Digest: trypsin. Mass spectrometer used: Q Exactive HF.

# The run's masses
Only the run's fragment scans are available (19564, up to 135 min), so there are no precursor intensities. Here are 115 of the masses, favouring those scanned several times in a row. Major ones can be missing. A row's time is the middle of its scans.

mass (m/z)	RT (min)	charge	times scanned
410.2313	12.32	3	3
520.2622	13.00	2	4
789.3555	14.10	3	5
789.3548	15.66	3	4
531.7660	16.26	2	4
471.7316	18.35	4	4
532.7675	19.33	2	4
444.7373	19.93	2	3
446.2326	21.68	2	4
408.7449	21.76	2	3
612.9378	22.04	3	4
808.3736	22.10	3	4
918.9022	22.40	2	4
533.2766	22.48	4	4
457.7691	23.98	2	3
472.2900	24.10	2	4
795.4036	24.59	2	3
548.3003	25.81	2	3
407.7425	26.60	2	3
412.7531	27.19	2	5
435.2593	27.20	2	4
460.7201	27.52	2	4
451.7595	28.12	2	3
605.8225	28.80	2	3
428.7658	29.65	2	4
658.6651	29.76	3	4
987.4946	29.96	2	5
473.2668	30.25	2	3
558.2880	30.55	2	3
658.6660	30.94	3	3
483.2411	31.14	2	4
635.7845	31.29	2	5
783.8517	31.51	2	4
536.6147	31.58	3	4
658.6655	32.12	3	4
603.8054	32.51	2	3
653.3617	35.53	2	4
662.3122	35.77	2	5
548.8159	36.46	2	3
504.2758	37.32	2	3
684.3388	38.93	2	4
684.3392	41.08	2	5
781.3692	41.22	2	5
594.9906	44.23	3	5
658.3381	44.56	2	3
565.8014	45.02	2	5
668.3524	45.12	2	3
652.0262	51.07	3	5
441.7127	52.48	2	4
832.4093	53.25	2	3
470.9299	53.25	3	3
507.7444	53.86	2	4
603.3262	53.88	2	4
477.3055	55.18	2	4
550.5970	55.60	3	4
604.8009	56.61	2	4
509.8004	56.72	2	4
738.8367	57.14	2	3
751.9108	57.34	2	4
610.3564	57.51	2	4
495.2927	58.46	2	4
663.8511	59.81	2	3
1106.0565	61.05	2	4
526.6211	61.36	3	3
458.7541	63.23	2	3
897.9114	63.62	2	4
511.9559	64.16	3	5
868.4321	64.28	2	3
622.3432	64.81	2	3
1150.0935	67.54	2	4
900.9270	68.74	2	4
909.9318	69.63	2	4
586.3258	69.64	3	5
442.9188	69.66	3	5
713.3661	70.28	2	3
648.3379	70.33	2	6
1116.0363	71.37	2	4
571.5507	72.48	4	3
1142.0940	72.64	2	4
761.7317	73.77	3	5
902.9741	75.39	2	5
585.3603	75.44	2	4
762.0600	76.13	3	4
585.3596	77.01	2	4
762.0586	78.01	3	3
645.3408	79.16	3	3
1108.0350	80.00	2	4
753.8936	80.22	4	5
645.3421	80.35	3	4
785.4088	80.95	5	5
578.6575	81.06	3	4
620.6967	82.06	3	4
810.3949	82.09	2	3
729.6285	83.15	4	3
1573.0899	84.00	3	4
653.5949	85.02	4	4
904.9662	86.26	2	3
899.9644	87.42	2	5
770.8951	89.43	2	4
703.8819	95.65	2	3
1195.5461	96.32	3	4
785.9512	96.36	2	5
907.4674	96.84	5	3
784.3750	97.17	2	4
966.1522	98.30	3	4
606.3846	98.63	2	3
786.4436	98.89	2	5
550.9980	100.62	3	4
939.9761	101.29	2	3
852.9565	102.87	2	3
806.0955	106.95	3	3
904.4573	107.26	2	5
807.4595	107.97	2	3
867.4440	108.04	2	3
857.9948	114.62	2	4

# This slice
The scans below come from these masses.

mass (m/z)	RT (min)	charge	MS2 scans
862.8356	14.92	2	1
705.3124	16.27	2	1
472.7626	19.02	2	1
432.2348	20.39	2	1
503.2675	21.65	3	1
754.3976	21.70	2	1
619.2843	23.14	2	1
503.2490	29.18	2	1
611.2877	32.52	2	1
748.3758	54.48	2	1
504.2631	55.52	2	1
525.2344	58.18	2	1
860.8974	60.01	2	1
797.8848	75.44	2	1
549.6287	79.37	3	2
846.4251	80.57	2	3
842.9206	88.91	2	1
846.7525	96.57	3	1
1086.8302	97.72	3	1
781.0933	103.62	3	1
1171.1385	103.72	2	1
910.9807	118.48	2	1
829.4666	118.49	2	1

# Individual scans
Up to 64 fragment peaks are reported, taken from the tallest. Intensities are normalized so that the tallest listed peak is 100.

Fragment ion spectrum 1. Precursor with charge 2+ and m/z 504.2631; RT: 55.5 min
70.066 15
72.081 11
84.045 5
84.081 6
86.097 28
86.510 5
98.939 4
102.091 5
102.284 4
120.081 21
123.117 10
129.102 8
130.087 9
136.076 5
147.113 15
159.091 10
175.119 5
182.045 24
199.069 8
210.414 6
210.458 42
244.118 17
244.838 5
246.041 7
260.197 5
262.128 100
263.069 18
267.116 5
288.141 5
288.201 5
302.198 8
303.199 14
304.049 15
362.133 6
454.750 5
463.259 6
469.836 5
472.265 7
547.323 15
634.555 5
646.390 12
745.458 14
Likeliest peptide: DM[+15.9949]VVTWLK [almost certain]
Annotation: 147.113 is y(1), 260.197 is y(2), 547.323 is y(4), 646.390 is y(5), 745.458 is y(6), 263.069 is b(2), 362.133 is b(3), 129.102 is y(1)-18, 130.087 is y(1)-17, 199.069 is b(2)-64, 472.265 is precursor-64^2+, 72.081 is Imm-V, 84.081 is Imm-K-17, 86.097 is Imm-L/I, 159.091 is Imm-W

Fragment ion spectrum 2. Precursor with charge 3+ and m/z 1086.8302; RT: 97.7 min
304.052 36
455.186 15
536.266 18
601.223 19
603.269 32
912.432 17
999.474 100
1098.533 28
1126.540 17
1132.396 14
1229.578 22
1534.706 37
Likeliest peptide: NPENYFQDVEQAAFAPAHMVPGIEPSEDR [highly likely]
Annotation: 603.269 is y(5), 999.474 is y(9), 1098.533 is y(10), 1229.578 is y(11), 1534.706 is y(14), 912.432 is y(17)^2+, 455.186 is b(4), 601.223 is b(5)-17

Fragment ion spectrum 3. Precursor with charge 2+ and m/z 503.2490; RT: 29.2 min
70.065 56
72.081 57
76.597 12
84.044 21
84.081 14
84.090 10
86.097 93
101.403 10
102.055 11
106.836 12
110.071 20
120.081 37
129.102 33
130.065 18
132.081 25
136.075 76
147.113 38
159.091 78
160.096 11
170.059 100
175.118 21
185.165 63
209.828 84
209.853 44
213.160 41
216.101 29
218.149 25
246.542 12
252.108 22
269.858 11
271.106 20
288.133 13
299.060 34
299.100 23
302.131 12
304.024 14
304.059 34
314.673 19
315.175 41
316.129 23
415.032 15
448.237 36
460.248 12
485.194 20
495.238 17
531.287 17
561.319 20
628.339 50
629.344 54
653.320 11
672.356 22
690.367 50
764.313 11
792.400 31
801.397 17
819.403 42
Likeliest peptide: WEELTEAK [almost certain]
Annotation: 147.113 is y(1), 218.149 is y(2), 448.237 is y(4), 561.319 is y(5), 690.367 is y(6), 819.403 is y(7), 316.129 is b(2), 129.102 is y(1)-18, 672.356 is y(6)-18, 801.397 is y(7)-18, 288.133 is a(2), 302.131 is int. TEA, 84.044 is Imm-E-18, 84.081 is Imm-K-17, 86.097 is Imm-L/I, 102.055 is Imm-E, 159.091 is Imm-W, 160.096 is Imm-W 13C

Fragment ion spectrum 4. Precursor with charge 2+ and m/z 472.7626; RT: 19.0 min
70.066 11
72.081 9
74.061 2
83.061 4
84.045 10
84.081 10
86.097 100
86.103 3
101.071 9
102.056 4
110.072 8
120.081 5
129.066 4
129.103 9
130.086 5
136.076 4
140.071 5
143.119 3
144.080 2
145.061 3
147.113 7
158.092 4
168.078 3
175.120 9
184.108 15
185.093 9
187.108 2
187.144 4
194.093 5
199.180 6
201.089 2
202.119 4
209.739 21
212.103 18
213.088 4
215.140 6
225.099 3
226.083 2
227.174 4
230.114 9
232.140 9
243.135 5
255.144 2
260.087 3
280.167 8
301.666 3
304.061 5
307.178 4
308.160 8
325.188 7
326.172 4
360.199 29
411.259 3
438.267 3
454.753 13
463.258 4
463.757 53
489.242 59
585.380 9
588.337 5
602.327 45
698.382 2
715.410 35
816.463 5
Likeliest peptide: QTLLEQGR [almost certain]
Annotation: 175.120 is y(1), 232.140 is y(2), 360.199 is y(3), 489.242 is y(4), 602.327 is y(5), 301.666 is y(5)^2+, 715.410 is y(6), 816.463 is y(7), 230.114 is b(2), 158.092 is y(1)-17, 698.382 is y(6)-17, 212.103 is b(2)-18, 213.088 is b(2)-17, 325.188 is b(3)-18, 326.172 is b(3)-17, 438.267 is b(4)-18, 101.071 is a(1), 202.119 is a(2), 463.757 is precursor-18^2+, 187.144 is int. TL-28, 199.180 is int. LL-28, 215.140 is int. TL, 227.174 is int. LL, 243.135 is int. LE, 74.061 is Imm-T, 84.045 is Imm-E-18, 86.097 is Imm-L/I, 102.056 is Imm-E

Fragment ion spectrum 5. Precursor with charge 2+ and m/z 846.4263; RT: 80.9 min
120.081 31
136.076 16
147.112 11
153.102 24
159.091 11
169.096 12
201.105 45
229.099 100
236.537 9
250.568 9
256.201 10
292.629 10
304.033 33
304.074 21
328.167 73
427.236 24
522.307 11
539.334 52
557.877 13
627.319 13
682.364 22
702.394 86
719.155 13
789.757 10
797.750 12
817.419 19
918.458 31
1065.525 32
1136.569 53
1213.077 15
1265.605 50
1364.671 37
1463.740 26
Likeliest peptide: PMVVEAFTDYPPLGR [almost certain]
Annotation: 539.334 is y(5), 702.394 is y(6), 817.419 is y(7), 918.458 is y(8), 1065.525 is y(9), 1136.569 is y(10), 1265.605 is y(11), 1364.671 is y(12), 1463.740 is y(13), 229.099 is b(2), 328.167 is b(3), 427.236 is b(4), 627.319 is b(6), 522.307 is y(5)-17, 201.105 is a(2), 120.081 is Imm-F, 136.076 is Imm-Y

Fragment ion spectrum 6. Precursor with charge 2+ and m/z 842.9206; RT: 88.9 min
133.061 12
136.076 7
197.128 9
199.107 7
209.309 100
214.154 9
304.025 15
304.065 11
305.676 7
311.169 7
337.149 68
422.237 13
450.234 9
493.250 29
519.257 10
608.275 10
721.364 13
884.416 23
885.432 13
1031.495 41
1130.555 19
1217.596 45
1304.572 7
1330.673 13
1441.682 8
Likeliest peptide: EPQISVFYIDFGNR [almost certain]
Annotation: 493.250 is y(4), 608.275 is y(5), 721.364 is y(6), 884.416 is y(7), 1031.495 is y(8), 1130.555 is y(9), 1217.596 is y(10), 1330.673 is y(11), 337.149 is b(3)-18, 450.234 is b(4)-18, 199.107 is a(2), 136.076 is Imm-Y

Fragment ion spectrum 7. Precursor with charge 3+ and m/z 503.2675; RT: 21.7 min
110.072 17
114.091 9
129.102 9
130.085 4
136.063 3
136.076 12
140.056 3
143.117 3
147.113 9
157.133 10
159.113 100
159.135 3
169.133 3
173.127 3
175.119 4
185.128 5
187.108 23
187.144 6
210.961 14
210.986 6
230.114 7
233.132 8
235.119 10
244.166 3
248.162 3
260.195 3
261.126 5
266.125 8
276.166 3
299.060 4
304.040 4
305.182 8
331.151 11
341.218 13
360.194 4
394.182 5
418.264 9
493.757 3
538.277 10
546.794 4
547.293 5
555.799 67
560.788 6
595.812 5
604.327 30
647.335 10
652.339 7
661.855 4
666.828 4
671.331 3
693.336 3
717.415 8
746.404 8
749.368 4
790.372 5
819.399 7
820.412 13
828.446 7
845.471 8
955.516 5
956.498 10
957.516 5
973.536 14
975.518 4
Likeliest peptide: SVNPHQQLGELGTK [almost certain]
Annotation: 147.113 is y(1), 248.162 is y(2), 305.182 is y(3), 418.264 is y(4), 604.327 is y(6), 717.415 is y(7), 845.471 is y(8), 973.536 is y(9), 555.799 is y(10)^2+, 187.108 is b(2), 129.102 is y(1)-18, 130.085 is y(1)-17, 828.446 is y(8)-17, 955.516 is y(9)-18, 956.498 is y(9)-17, 546.794 is y(10)-18^2+, 595.812 is y(11)-17^2+, 652.339 is y(12)-18^2+, 159.113 is a(2), 235.119 is int. PH, 266.125 is int. HQ, 394.182 is int. HQQ, 110.072 is Imm-H, 547.293 is y(10)-18^2+ 13C

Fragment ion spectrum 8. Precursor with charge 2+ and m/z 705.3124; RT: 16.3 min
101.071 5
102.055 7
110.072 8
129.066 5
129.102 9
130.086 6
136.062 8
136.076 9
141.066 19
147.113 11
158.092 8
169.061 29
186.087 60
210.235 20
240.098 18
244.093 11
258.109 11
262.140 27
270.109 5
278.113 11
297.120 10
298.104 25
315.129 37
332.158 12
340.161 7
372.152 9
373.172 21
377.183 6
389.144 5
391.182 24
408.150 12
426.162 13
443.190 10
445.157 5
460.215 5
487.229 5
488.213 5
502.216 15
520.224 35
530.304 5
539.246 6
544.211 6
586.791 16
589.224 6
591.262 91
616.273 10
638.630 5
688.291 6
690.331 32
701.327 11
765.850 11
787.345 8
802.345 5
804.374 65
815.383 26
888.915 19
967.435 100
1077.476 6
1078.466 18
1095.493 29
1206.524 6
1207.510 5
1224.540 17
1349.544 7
Likeliest peptide: ANEQYNVAEEDK [almost certain]
Annotation: 147.113 is y(1), 262.140 is y(2), 391.182 is y(3), 520.224 is y(4), 591.262 is y(5), 690.331 is y(6), 804.374 is y(7), 967.435 is y(8), 1095.493 is y(9), 1224.540 is y(10), 186.087 is b(2), 315.129 is b(3), 443.190 is b(4), 129.102 is y(1)-18, 130.086 is y(1)-17, 373.172 is y(3)-18, 502.216 is y(4)-18, 787.345 is y(7)-17, 1077.476 is y(9)-18, 1078.466 is y(9)-17, 539.246 is y(9)-18^2+, 1206.524 is y(10)-18, 1207.510 is y(10)-17, 169.061 is b(2)-17, 297.120 is b(3)-18, 298.104 is b(3)-17, 426.162 is b(4)-17, 589.224 is b(5)-17, 158.092 is a(2), 240.098 is int. EQ-18, 244.093 is int. NE, 258.109 is int. EQ, 278.113 is int. YN, 372.152 is int. NEQ, 377.183 is int. YNV, 445.157 is int. AEED, 101.071 is Imm-Q, 102.055 is Imm-E, 136.076 is Imm-Y

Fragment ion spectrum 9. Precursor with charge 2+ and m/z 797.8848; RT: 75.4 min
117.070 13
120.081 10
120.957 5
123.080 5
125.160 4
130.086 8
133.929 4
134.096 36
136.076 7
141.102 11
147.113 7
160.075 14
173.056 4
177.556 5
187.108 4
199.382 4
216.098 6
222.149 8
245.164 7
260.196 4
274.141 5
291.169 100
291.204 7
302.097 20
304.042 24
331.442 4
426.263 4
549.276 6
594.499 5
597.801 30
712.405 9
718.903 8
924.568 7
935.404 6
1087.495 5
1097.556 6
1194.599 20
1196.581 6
Likeliest peptide: DGEVPPEEFSTFIK [highly likely]
Annotation: 147.113 is y(1), 260.196 is y(2), 1097.556 is y(9), 549.276 is y(9)^2+, 1194.599 is y(10), 597.801 is y(10)^2+, 173.056 is b(2), 302.097 is b(3), 130.086 is y(1)-17, 120.081 is Imm-F

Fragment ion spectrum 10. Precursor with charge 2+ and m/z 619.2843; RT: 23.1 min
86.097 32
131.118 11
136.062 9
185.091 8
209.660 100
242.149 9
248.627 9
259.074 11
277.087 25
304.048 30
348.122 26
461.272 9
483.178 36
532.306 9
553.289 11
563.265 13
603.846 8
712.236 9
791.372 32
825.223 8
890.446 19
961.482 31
Likeliest peptide: M[+15.9949]EAVDISEAEK [highly likely]
Annotation: 563.265 is y(5), 791.372 is y(7), 890.446 is y(8), 961.482 is y(9), 277.087 is b(2), 348.122 is b(3), 259.074 is b(2)-18, 86.097 is Imm-L/I

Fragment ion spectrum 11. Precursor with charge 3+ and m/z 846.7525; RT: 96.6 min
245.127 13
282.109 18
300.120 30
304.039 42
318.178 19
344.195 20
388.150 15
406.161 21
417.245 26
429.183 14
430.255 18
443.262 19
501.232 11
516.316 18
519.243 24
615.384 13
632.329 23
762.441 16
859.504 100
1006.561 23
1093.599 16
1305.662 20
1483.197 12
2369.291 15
Likeliest peptide: EEFLIQSSPSDPDSFPFVVVGNK [almost certain]
Annotation: 318.178 is y(3), 417.245 is y(4), 516.316 is y(5), 615.384 is y(6), 762.441 is y(7), 859.504 is y(8), 430.255 is y(8)^2+, 1006.561 is y(9), 1093.599 is y(10), 1305.662 is y(12), 406.161 is b(3), 519.243 is b(4), 632.329 is b(5), 388.150 is b(3)-18, 501.232 is b(4)-18, 245.127 is int. FP, 282.109 is int. PSD-18, 300.120 is int. PSD, 344.195 is int. PFV, 443.262 is int. PFVV

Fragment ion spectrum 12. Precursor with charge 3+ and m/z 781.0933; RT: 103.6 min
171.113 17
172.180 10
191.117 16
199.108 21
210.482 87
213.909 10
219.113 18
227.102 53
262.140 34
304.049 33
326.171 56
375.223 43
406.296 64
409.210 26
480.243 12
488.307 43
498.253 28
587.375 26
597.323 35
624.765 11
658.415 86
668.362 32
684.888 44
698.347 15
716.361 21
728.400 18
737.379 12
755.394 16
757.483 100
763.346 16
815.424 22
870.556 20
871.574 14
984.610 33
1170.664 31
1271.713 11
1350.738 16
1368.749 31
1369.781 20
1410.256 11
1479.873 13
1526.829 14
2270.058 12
Likeliest peptide: FAPEVTAVASPTGENLVAVILDK [almost certain]
Annotation: 262.140 is y(2), 375.223 is y(3), 488.307 is y(4), 587.375 is y(5), 658.415 is y(6), 757.483 is y(7), 870.556 is y(8), 984.610 is y(9), 1170.664 is y(11), 1271.713 is y(12), 1368.749 is y(13), 684.888 is y(13)^2+, 728.400 is y(14)^2+, 1526.829 is y(15), 219.113 is b(2), 716.361 is b(7), 815.424 is b(8), 1350.738 is y(13)-18, 698.347 is b(7)-18, 191.117 is a(2), 171.113 is int. AV, 199.108 is int. PT, 227.102 is int. PE, 326.171 is int. PEV, 498.253 is int. PEVTA, 597.323 is int. PEVTAV

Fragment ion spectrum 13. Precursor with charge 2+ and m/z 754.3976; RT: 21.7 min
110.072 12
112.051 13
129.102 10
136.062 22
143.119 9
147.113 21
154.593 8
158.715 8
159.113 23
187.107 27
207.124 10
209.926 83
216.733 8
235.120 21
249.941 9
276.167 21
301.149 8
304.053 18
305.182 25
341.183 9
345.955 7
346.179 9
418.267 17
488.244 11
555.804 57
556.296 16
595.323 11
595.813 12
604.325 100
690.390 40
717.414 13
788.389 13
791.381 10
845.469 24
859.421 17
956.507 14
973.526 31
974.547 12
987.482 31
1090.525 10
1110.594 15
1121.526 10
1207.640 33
The same neutral mass as scan 7, in a different charge state and at about the same time. The peaks in common include scan 7's y(1), y(3), y(4), y(6), y(7), y(8), y(9) and y(10)^2+.
Likeliest peptide: SVNPHQQLGELGTK [almost certain]
Annotation: 147.113 is y(1), 305.182 is y(3), 418.267 is y(4), 604.325 is y(6), 717.414 is y(7), 845.469 is y(8), 973.526 is y(9), 1110.594 is y(10), 555.804 is y(10)^2+, 1207.640 is y(11), 187.107 is b(2), 301.149 is b(3), 791.381 is b(7), 1090.525 is b(10), 129.102 is y(1)-18, 956.507 is y(9)-17, 595.323 is y(11)-18^2+, 595.813 is y(11)-17^2+, 159.113 is a(2), 207.124 is int. PH-28, 235.120 is int. PH, 110.072 is Imm-H

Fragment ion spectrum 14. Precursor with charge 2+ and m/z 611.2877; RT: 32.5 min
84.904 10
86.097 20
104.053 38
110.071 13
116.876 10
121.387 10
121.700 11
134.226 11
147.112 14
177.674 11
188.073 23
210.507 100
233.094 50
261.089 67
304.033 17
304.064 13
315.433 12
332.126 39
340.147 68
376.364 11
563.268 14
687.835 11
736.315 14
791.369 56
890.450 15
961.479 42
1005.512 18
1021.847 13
Compared with scan 10, the neutral mass is about 15.99 Da lighter. Recurring here: that scan's y(5), y(7), y(8) and y(9). Shifted by that mass: scan 10's b(2) to 261.089, b(3) to 332.126.
Likeliest peptide: MEAVDISEAEK [almost certain]
Annotation: 147.112 is y(1), 563.268 is y(5), 791.369 is y(7), 890.450 is y(8), 961.479 is y(9), 261.089 is b(2), 332.126 is b(3), 233.094 is a(2), 86.097 is Imm-L/I, 104.053 is Imm-M

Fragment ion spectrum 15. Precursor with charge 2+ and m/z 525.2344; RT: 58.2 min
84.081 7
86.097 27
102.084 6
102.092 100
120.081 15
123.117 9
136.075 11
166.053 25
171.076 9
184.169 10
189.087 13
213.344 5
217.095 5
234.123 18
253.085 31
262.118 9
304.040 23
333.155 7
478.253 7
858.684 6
Likeliest peptide: NFATSLYSM[+15.9949] [almost certain]
Annotation: 166.053 is y(1), 253.085 is y(2), 262.118 is b(2), 333.155 is b(3), 189.087 is y(2)-64, 234.123 is a(2), 86.097 is Imm-L/I, 120.081 is Imm-F, 136.075 is Imm-Y

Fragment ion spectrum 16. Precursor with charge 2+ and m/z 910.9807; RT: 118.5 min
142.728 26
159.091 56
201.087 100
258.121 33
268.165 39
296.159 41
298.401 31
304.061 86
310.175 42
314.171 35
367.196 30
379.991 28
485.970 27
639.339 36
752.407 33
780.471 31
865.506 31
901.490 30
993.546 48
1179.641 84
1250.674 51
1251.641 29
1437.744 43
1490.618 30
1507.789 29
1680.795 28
Likeliest peptide: EAIAWAWQLLTEVYK [almost certain]
Annotation: 310.175 is y(2), 639.339 is y(5), 865.506 is y(7), 1179.641 is y(9), 1250.674 is y(10), 1507.789 is y(12), 201.087 is b(2), 314.171 is b(3), 296.159 is b(3)-18, 367.196 is b(4)-18, 258.121 is int. AW, 159.091 is Imm-W

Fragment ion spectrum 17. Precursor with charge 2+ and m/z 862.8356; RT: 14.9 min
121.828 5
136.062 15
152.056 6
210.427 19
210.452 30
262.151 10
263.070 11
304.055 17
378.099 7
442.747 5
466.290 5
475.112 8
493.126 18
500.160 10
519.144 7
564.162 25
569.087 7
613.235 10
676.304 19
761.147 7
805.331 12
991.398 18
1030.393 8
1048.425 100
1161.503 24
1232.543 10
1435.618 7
Likeliest peptide: M[+15.9949]DDDAIGGEEGGNGESR [almost certain]
Annotation: 262.151 is y(2), 676.304 is y(7), 805.331 is y(8), 991.398 is y(10), 1048.425 is y(11), 1161.503 is y(12), 1232.543 is y(13), 263.070 is b(2), 378.099 is b(3), 493.126 is b(4), 564.162 is b(5), 475.112 is b(4)-18, 500.160 is b(5)-64

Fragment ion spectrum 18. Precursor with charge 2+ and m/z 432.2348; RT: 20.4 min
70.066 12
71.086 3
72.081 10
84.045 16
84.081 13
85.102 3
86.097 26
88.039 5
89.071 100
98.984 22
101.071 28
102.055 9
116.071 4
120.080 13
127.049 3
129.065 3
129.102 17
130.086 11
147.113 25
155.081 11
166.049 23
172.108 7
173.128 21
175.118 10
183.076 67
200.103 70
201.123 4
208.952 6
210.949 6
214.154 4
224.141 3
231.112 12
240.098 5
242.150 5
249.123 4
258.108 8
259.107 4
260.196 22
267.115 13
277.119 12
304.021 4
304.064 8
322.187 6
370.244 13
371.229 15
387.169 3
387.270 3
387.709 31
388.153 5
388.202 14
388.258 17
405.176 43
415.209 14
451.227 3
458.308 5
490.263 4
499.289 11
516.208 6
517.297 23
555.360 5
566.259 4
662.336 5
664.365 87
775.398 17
Likeliest peptide: AQFEQLK [highly likely]
Annotation: 147.113 is y(1), 260.196 is y(2), 388.258 is y(3), 517.297 is y(4), 664.365 is y(5), 200.103 is b(2), 129.102 is y(1)-18, 130.086 is y(1)-17, 370.244 is y(3)-18, 371.229 is y(3)-17, 499.289 is y(4)-18, 775.398 is y(6)-17, 387.709 is y(6)-18^2+, 388.202 is y(6)-17^2+, 183.076 is b(2)-17, 172.108 is a(2), 214.154 is int. QL-28, 240.098 is int. EQ-18, 242.150 is int. QL, 249.123 is int. FE-28, 258.108 is int. EQ, 259.107 is int. FE-18, 277.119 is int. FE, 405.176 is int. QFE, 84.045 is Imm-E-18, 84.081 is Imm-K-17, 86.097 is Imm-L/I, 101.071 is Imm-Q, 102.055 is Imm-E, 120.080 is Imm-F

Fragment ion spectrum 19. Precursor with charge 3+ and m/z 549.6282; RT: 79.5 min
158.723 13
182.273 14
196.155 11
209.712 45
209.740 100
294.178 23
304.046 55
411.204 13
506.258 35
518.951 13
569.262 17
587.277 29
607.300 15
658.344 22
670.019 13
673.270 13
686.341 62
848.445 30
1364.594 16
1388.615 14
Likeliest peptide: RDDLSVLGALTPDFK [highly likely]
Annotation: 294.178 is y(2), 506.258 is y(4), 607.300 is y(5), 848.445 is y(8), 587.277 is b(5), 686.341 is b(6), 569.262 is b(5)-18, 658.344 is a(6)

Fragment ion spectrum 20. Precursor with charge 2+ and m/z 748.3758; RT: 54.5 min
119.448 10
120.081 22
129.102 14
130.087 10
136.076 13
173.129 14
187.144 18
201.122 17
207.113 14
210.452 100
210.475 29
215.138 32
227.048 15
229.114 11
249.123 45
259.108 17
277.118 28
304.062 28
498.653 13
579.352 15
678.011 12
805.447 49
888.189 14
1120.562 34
Likeliest peptide: EFVSNNPEFTLAK [highly likely]
Annotation: 579.352 is y(5), 805.447 is y(7), 1120.562 is y(10), 277.118 is b(2), 129.102 is y(1)-18, 130.087 is y(1)-17, 201.122 is y(2)-17, 259.108 is b(2)-18, 249.123 is a(2), 187.144 is int. TL-28, 215.138 is int. TL, 120.081 is Imm-F

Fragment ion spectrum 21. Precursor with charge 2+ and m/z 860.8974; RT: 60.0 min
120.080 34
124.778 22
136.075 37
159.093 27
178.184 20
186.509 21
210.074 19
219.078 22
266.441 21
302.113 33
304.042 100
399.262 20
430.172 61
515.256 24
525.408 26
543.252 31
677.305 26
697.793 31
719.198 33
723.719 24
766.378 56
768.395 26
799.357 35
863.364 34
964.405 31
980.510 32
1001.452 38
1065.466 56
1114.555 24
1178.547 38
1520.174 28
Likeliest peptide: GAWDIITTGEPNM[+15.9949]GSR [highly likely]
Annotation: 677.305 is y(6), 863.364 is y(8), 964.405 is y(9), 1065.466 is y(10), 1178.547 is y(11), 430.172 is b(4), 543.252 is b(5), 1114.555 is y(11)-64, 159.093 is Imm-W

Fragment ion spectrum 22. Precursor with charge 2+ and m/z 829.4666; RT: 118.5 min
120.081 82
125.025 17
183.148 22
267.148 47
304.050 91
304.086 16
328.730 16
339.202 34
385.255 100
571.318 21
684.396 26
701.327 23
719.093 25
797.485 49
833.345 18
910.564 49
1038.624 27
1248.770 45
Likeliest peptide: FFDPLQLLIADPIR [almost certain]
Annotation: 385.255 is y(3), 571.318 is y(5), 684.396 is y(6), 797.485 is y(7), 910.564 is y(8), 1038.624 is y(9), 1248.770 is y(11), 267.148 is a(2), 339.202 is int. PLQ, 120.081 is Imm-F

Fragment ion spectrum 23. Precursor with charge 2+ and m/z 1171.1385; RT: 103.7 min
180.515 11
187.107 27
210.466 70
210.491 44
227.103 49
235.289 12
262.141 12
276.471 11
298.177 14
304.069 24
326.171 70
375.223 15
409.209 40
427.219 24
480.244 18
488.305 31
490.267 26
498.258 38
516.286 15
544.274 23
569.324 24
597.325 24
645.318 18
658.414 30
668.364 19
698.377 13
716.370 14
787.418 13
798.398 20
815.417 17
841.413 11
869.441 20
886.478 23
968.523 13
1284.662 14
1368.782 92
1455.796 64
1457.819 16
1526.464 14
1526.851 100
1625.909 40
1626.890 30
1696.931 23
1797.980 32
The same neutral mass as scan 12, in a different charge state and at about the same time. The peaks in common include scan 12's b(7), b(8), y(2), y(3), y(4), y(6) and y(15).
Likeliest peptide: FAPEVTAVASPTGENLVAVILDK [highly likely]
Annotation: 262.141 is y(2), 375.223 is y(3), 488.305 is y(4), 658.414 is y(6), 1368.782 is y(13), 1455.796 is y(14), 1526.851 is y(15), 1625.909 is y(16), 1696.931 is y(17), 1797.980 is y(18), 544.274 is b(5), 645.318 is b(6), 716.370 is b(7), 815.417 is b(8), 886.478 is b(9), 227.103 is int. PE, 326.171 is int. PEV, 427.219 is int. PEVT, 498.258 is int. PEVTA, 597.325 is int. PEVTAV

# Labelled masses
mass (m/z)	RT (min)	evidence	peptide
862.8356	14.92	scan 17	M[+15.9949]DDDAIGGEEGGNGESR
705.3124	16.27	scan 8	ANEQYNVAEEDK
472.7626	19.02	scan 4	QTLLEQGR
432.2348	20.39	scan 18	AQFEQLK
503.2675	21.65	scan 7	SVNPHQQLGELGTK
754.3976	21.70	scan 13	SVNPHQQLGELGTK
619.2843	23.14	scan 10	M[+15.9949]EAVDISEAEK
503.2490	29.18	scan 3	WEELTEAK
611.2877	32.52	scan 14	MEAVDISEAEK
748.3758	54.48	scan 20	EFVSNNPEFTLAK
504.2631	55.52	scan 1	DM[+15.9949]VVTWLK
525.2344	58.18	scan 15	NFATSLYSM[+15.9949]
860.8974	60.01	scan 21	GAWDIITTGEPNM[+15.9949]GSR
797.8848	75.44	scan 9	DGEVPPEEFSTFIK
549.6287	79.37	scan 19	RDDLSVLGALTPDFK
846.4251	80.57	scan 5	PMVVEAFTDYPPLGR
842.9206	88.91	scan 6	EPQISVFYIDFGNR
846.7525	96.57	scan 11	EEFLIQSSPSDPDSFPFVVVGNK
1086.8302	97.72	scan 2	NPENYFQDVEQAAFAPAHMVPGIEPSEDR
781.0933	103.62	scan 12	FAPEVTAVASPTGENLVAVILDK
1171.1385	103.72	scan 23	FAPEVTAVASPTGENLVAVILDK
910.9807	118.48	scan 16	EAIAWAWQLLTEVYK
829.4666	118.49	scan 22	FFDPLQLLIADPIR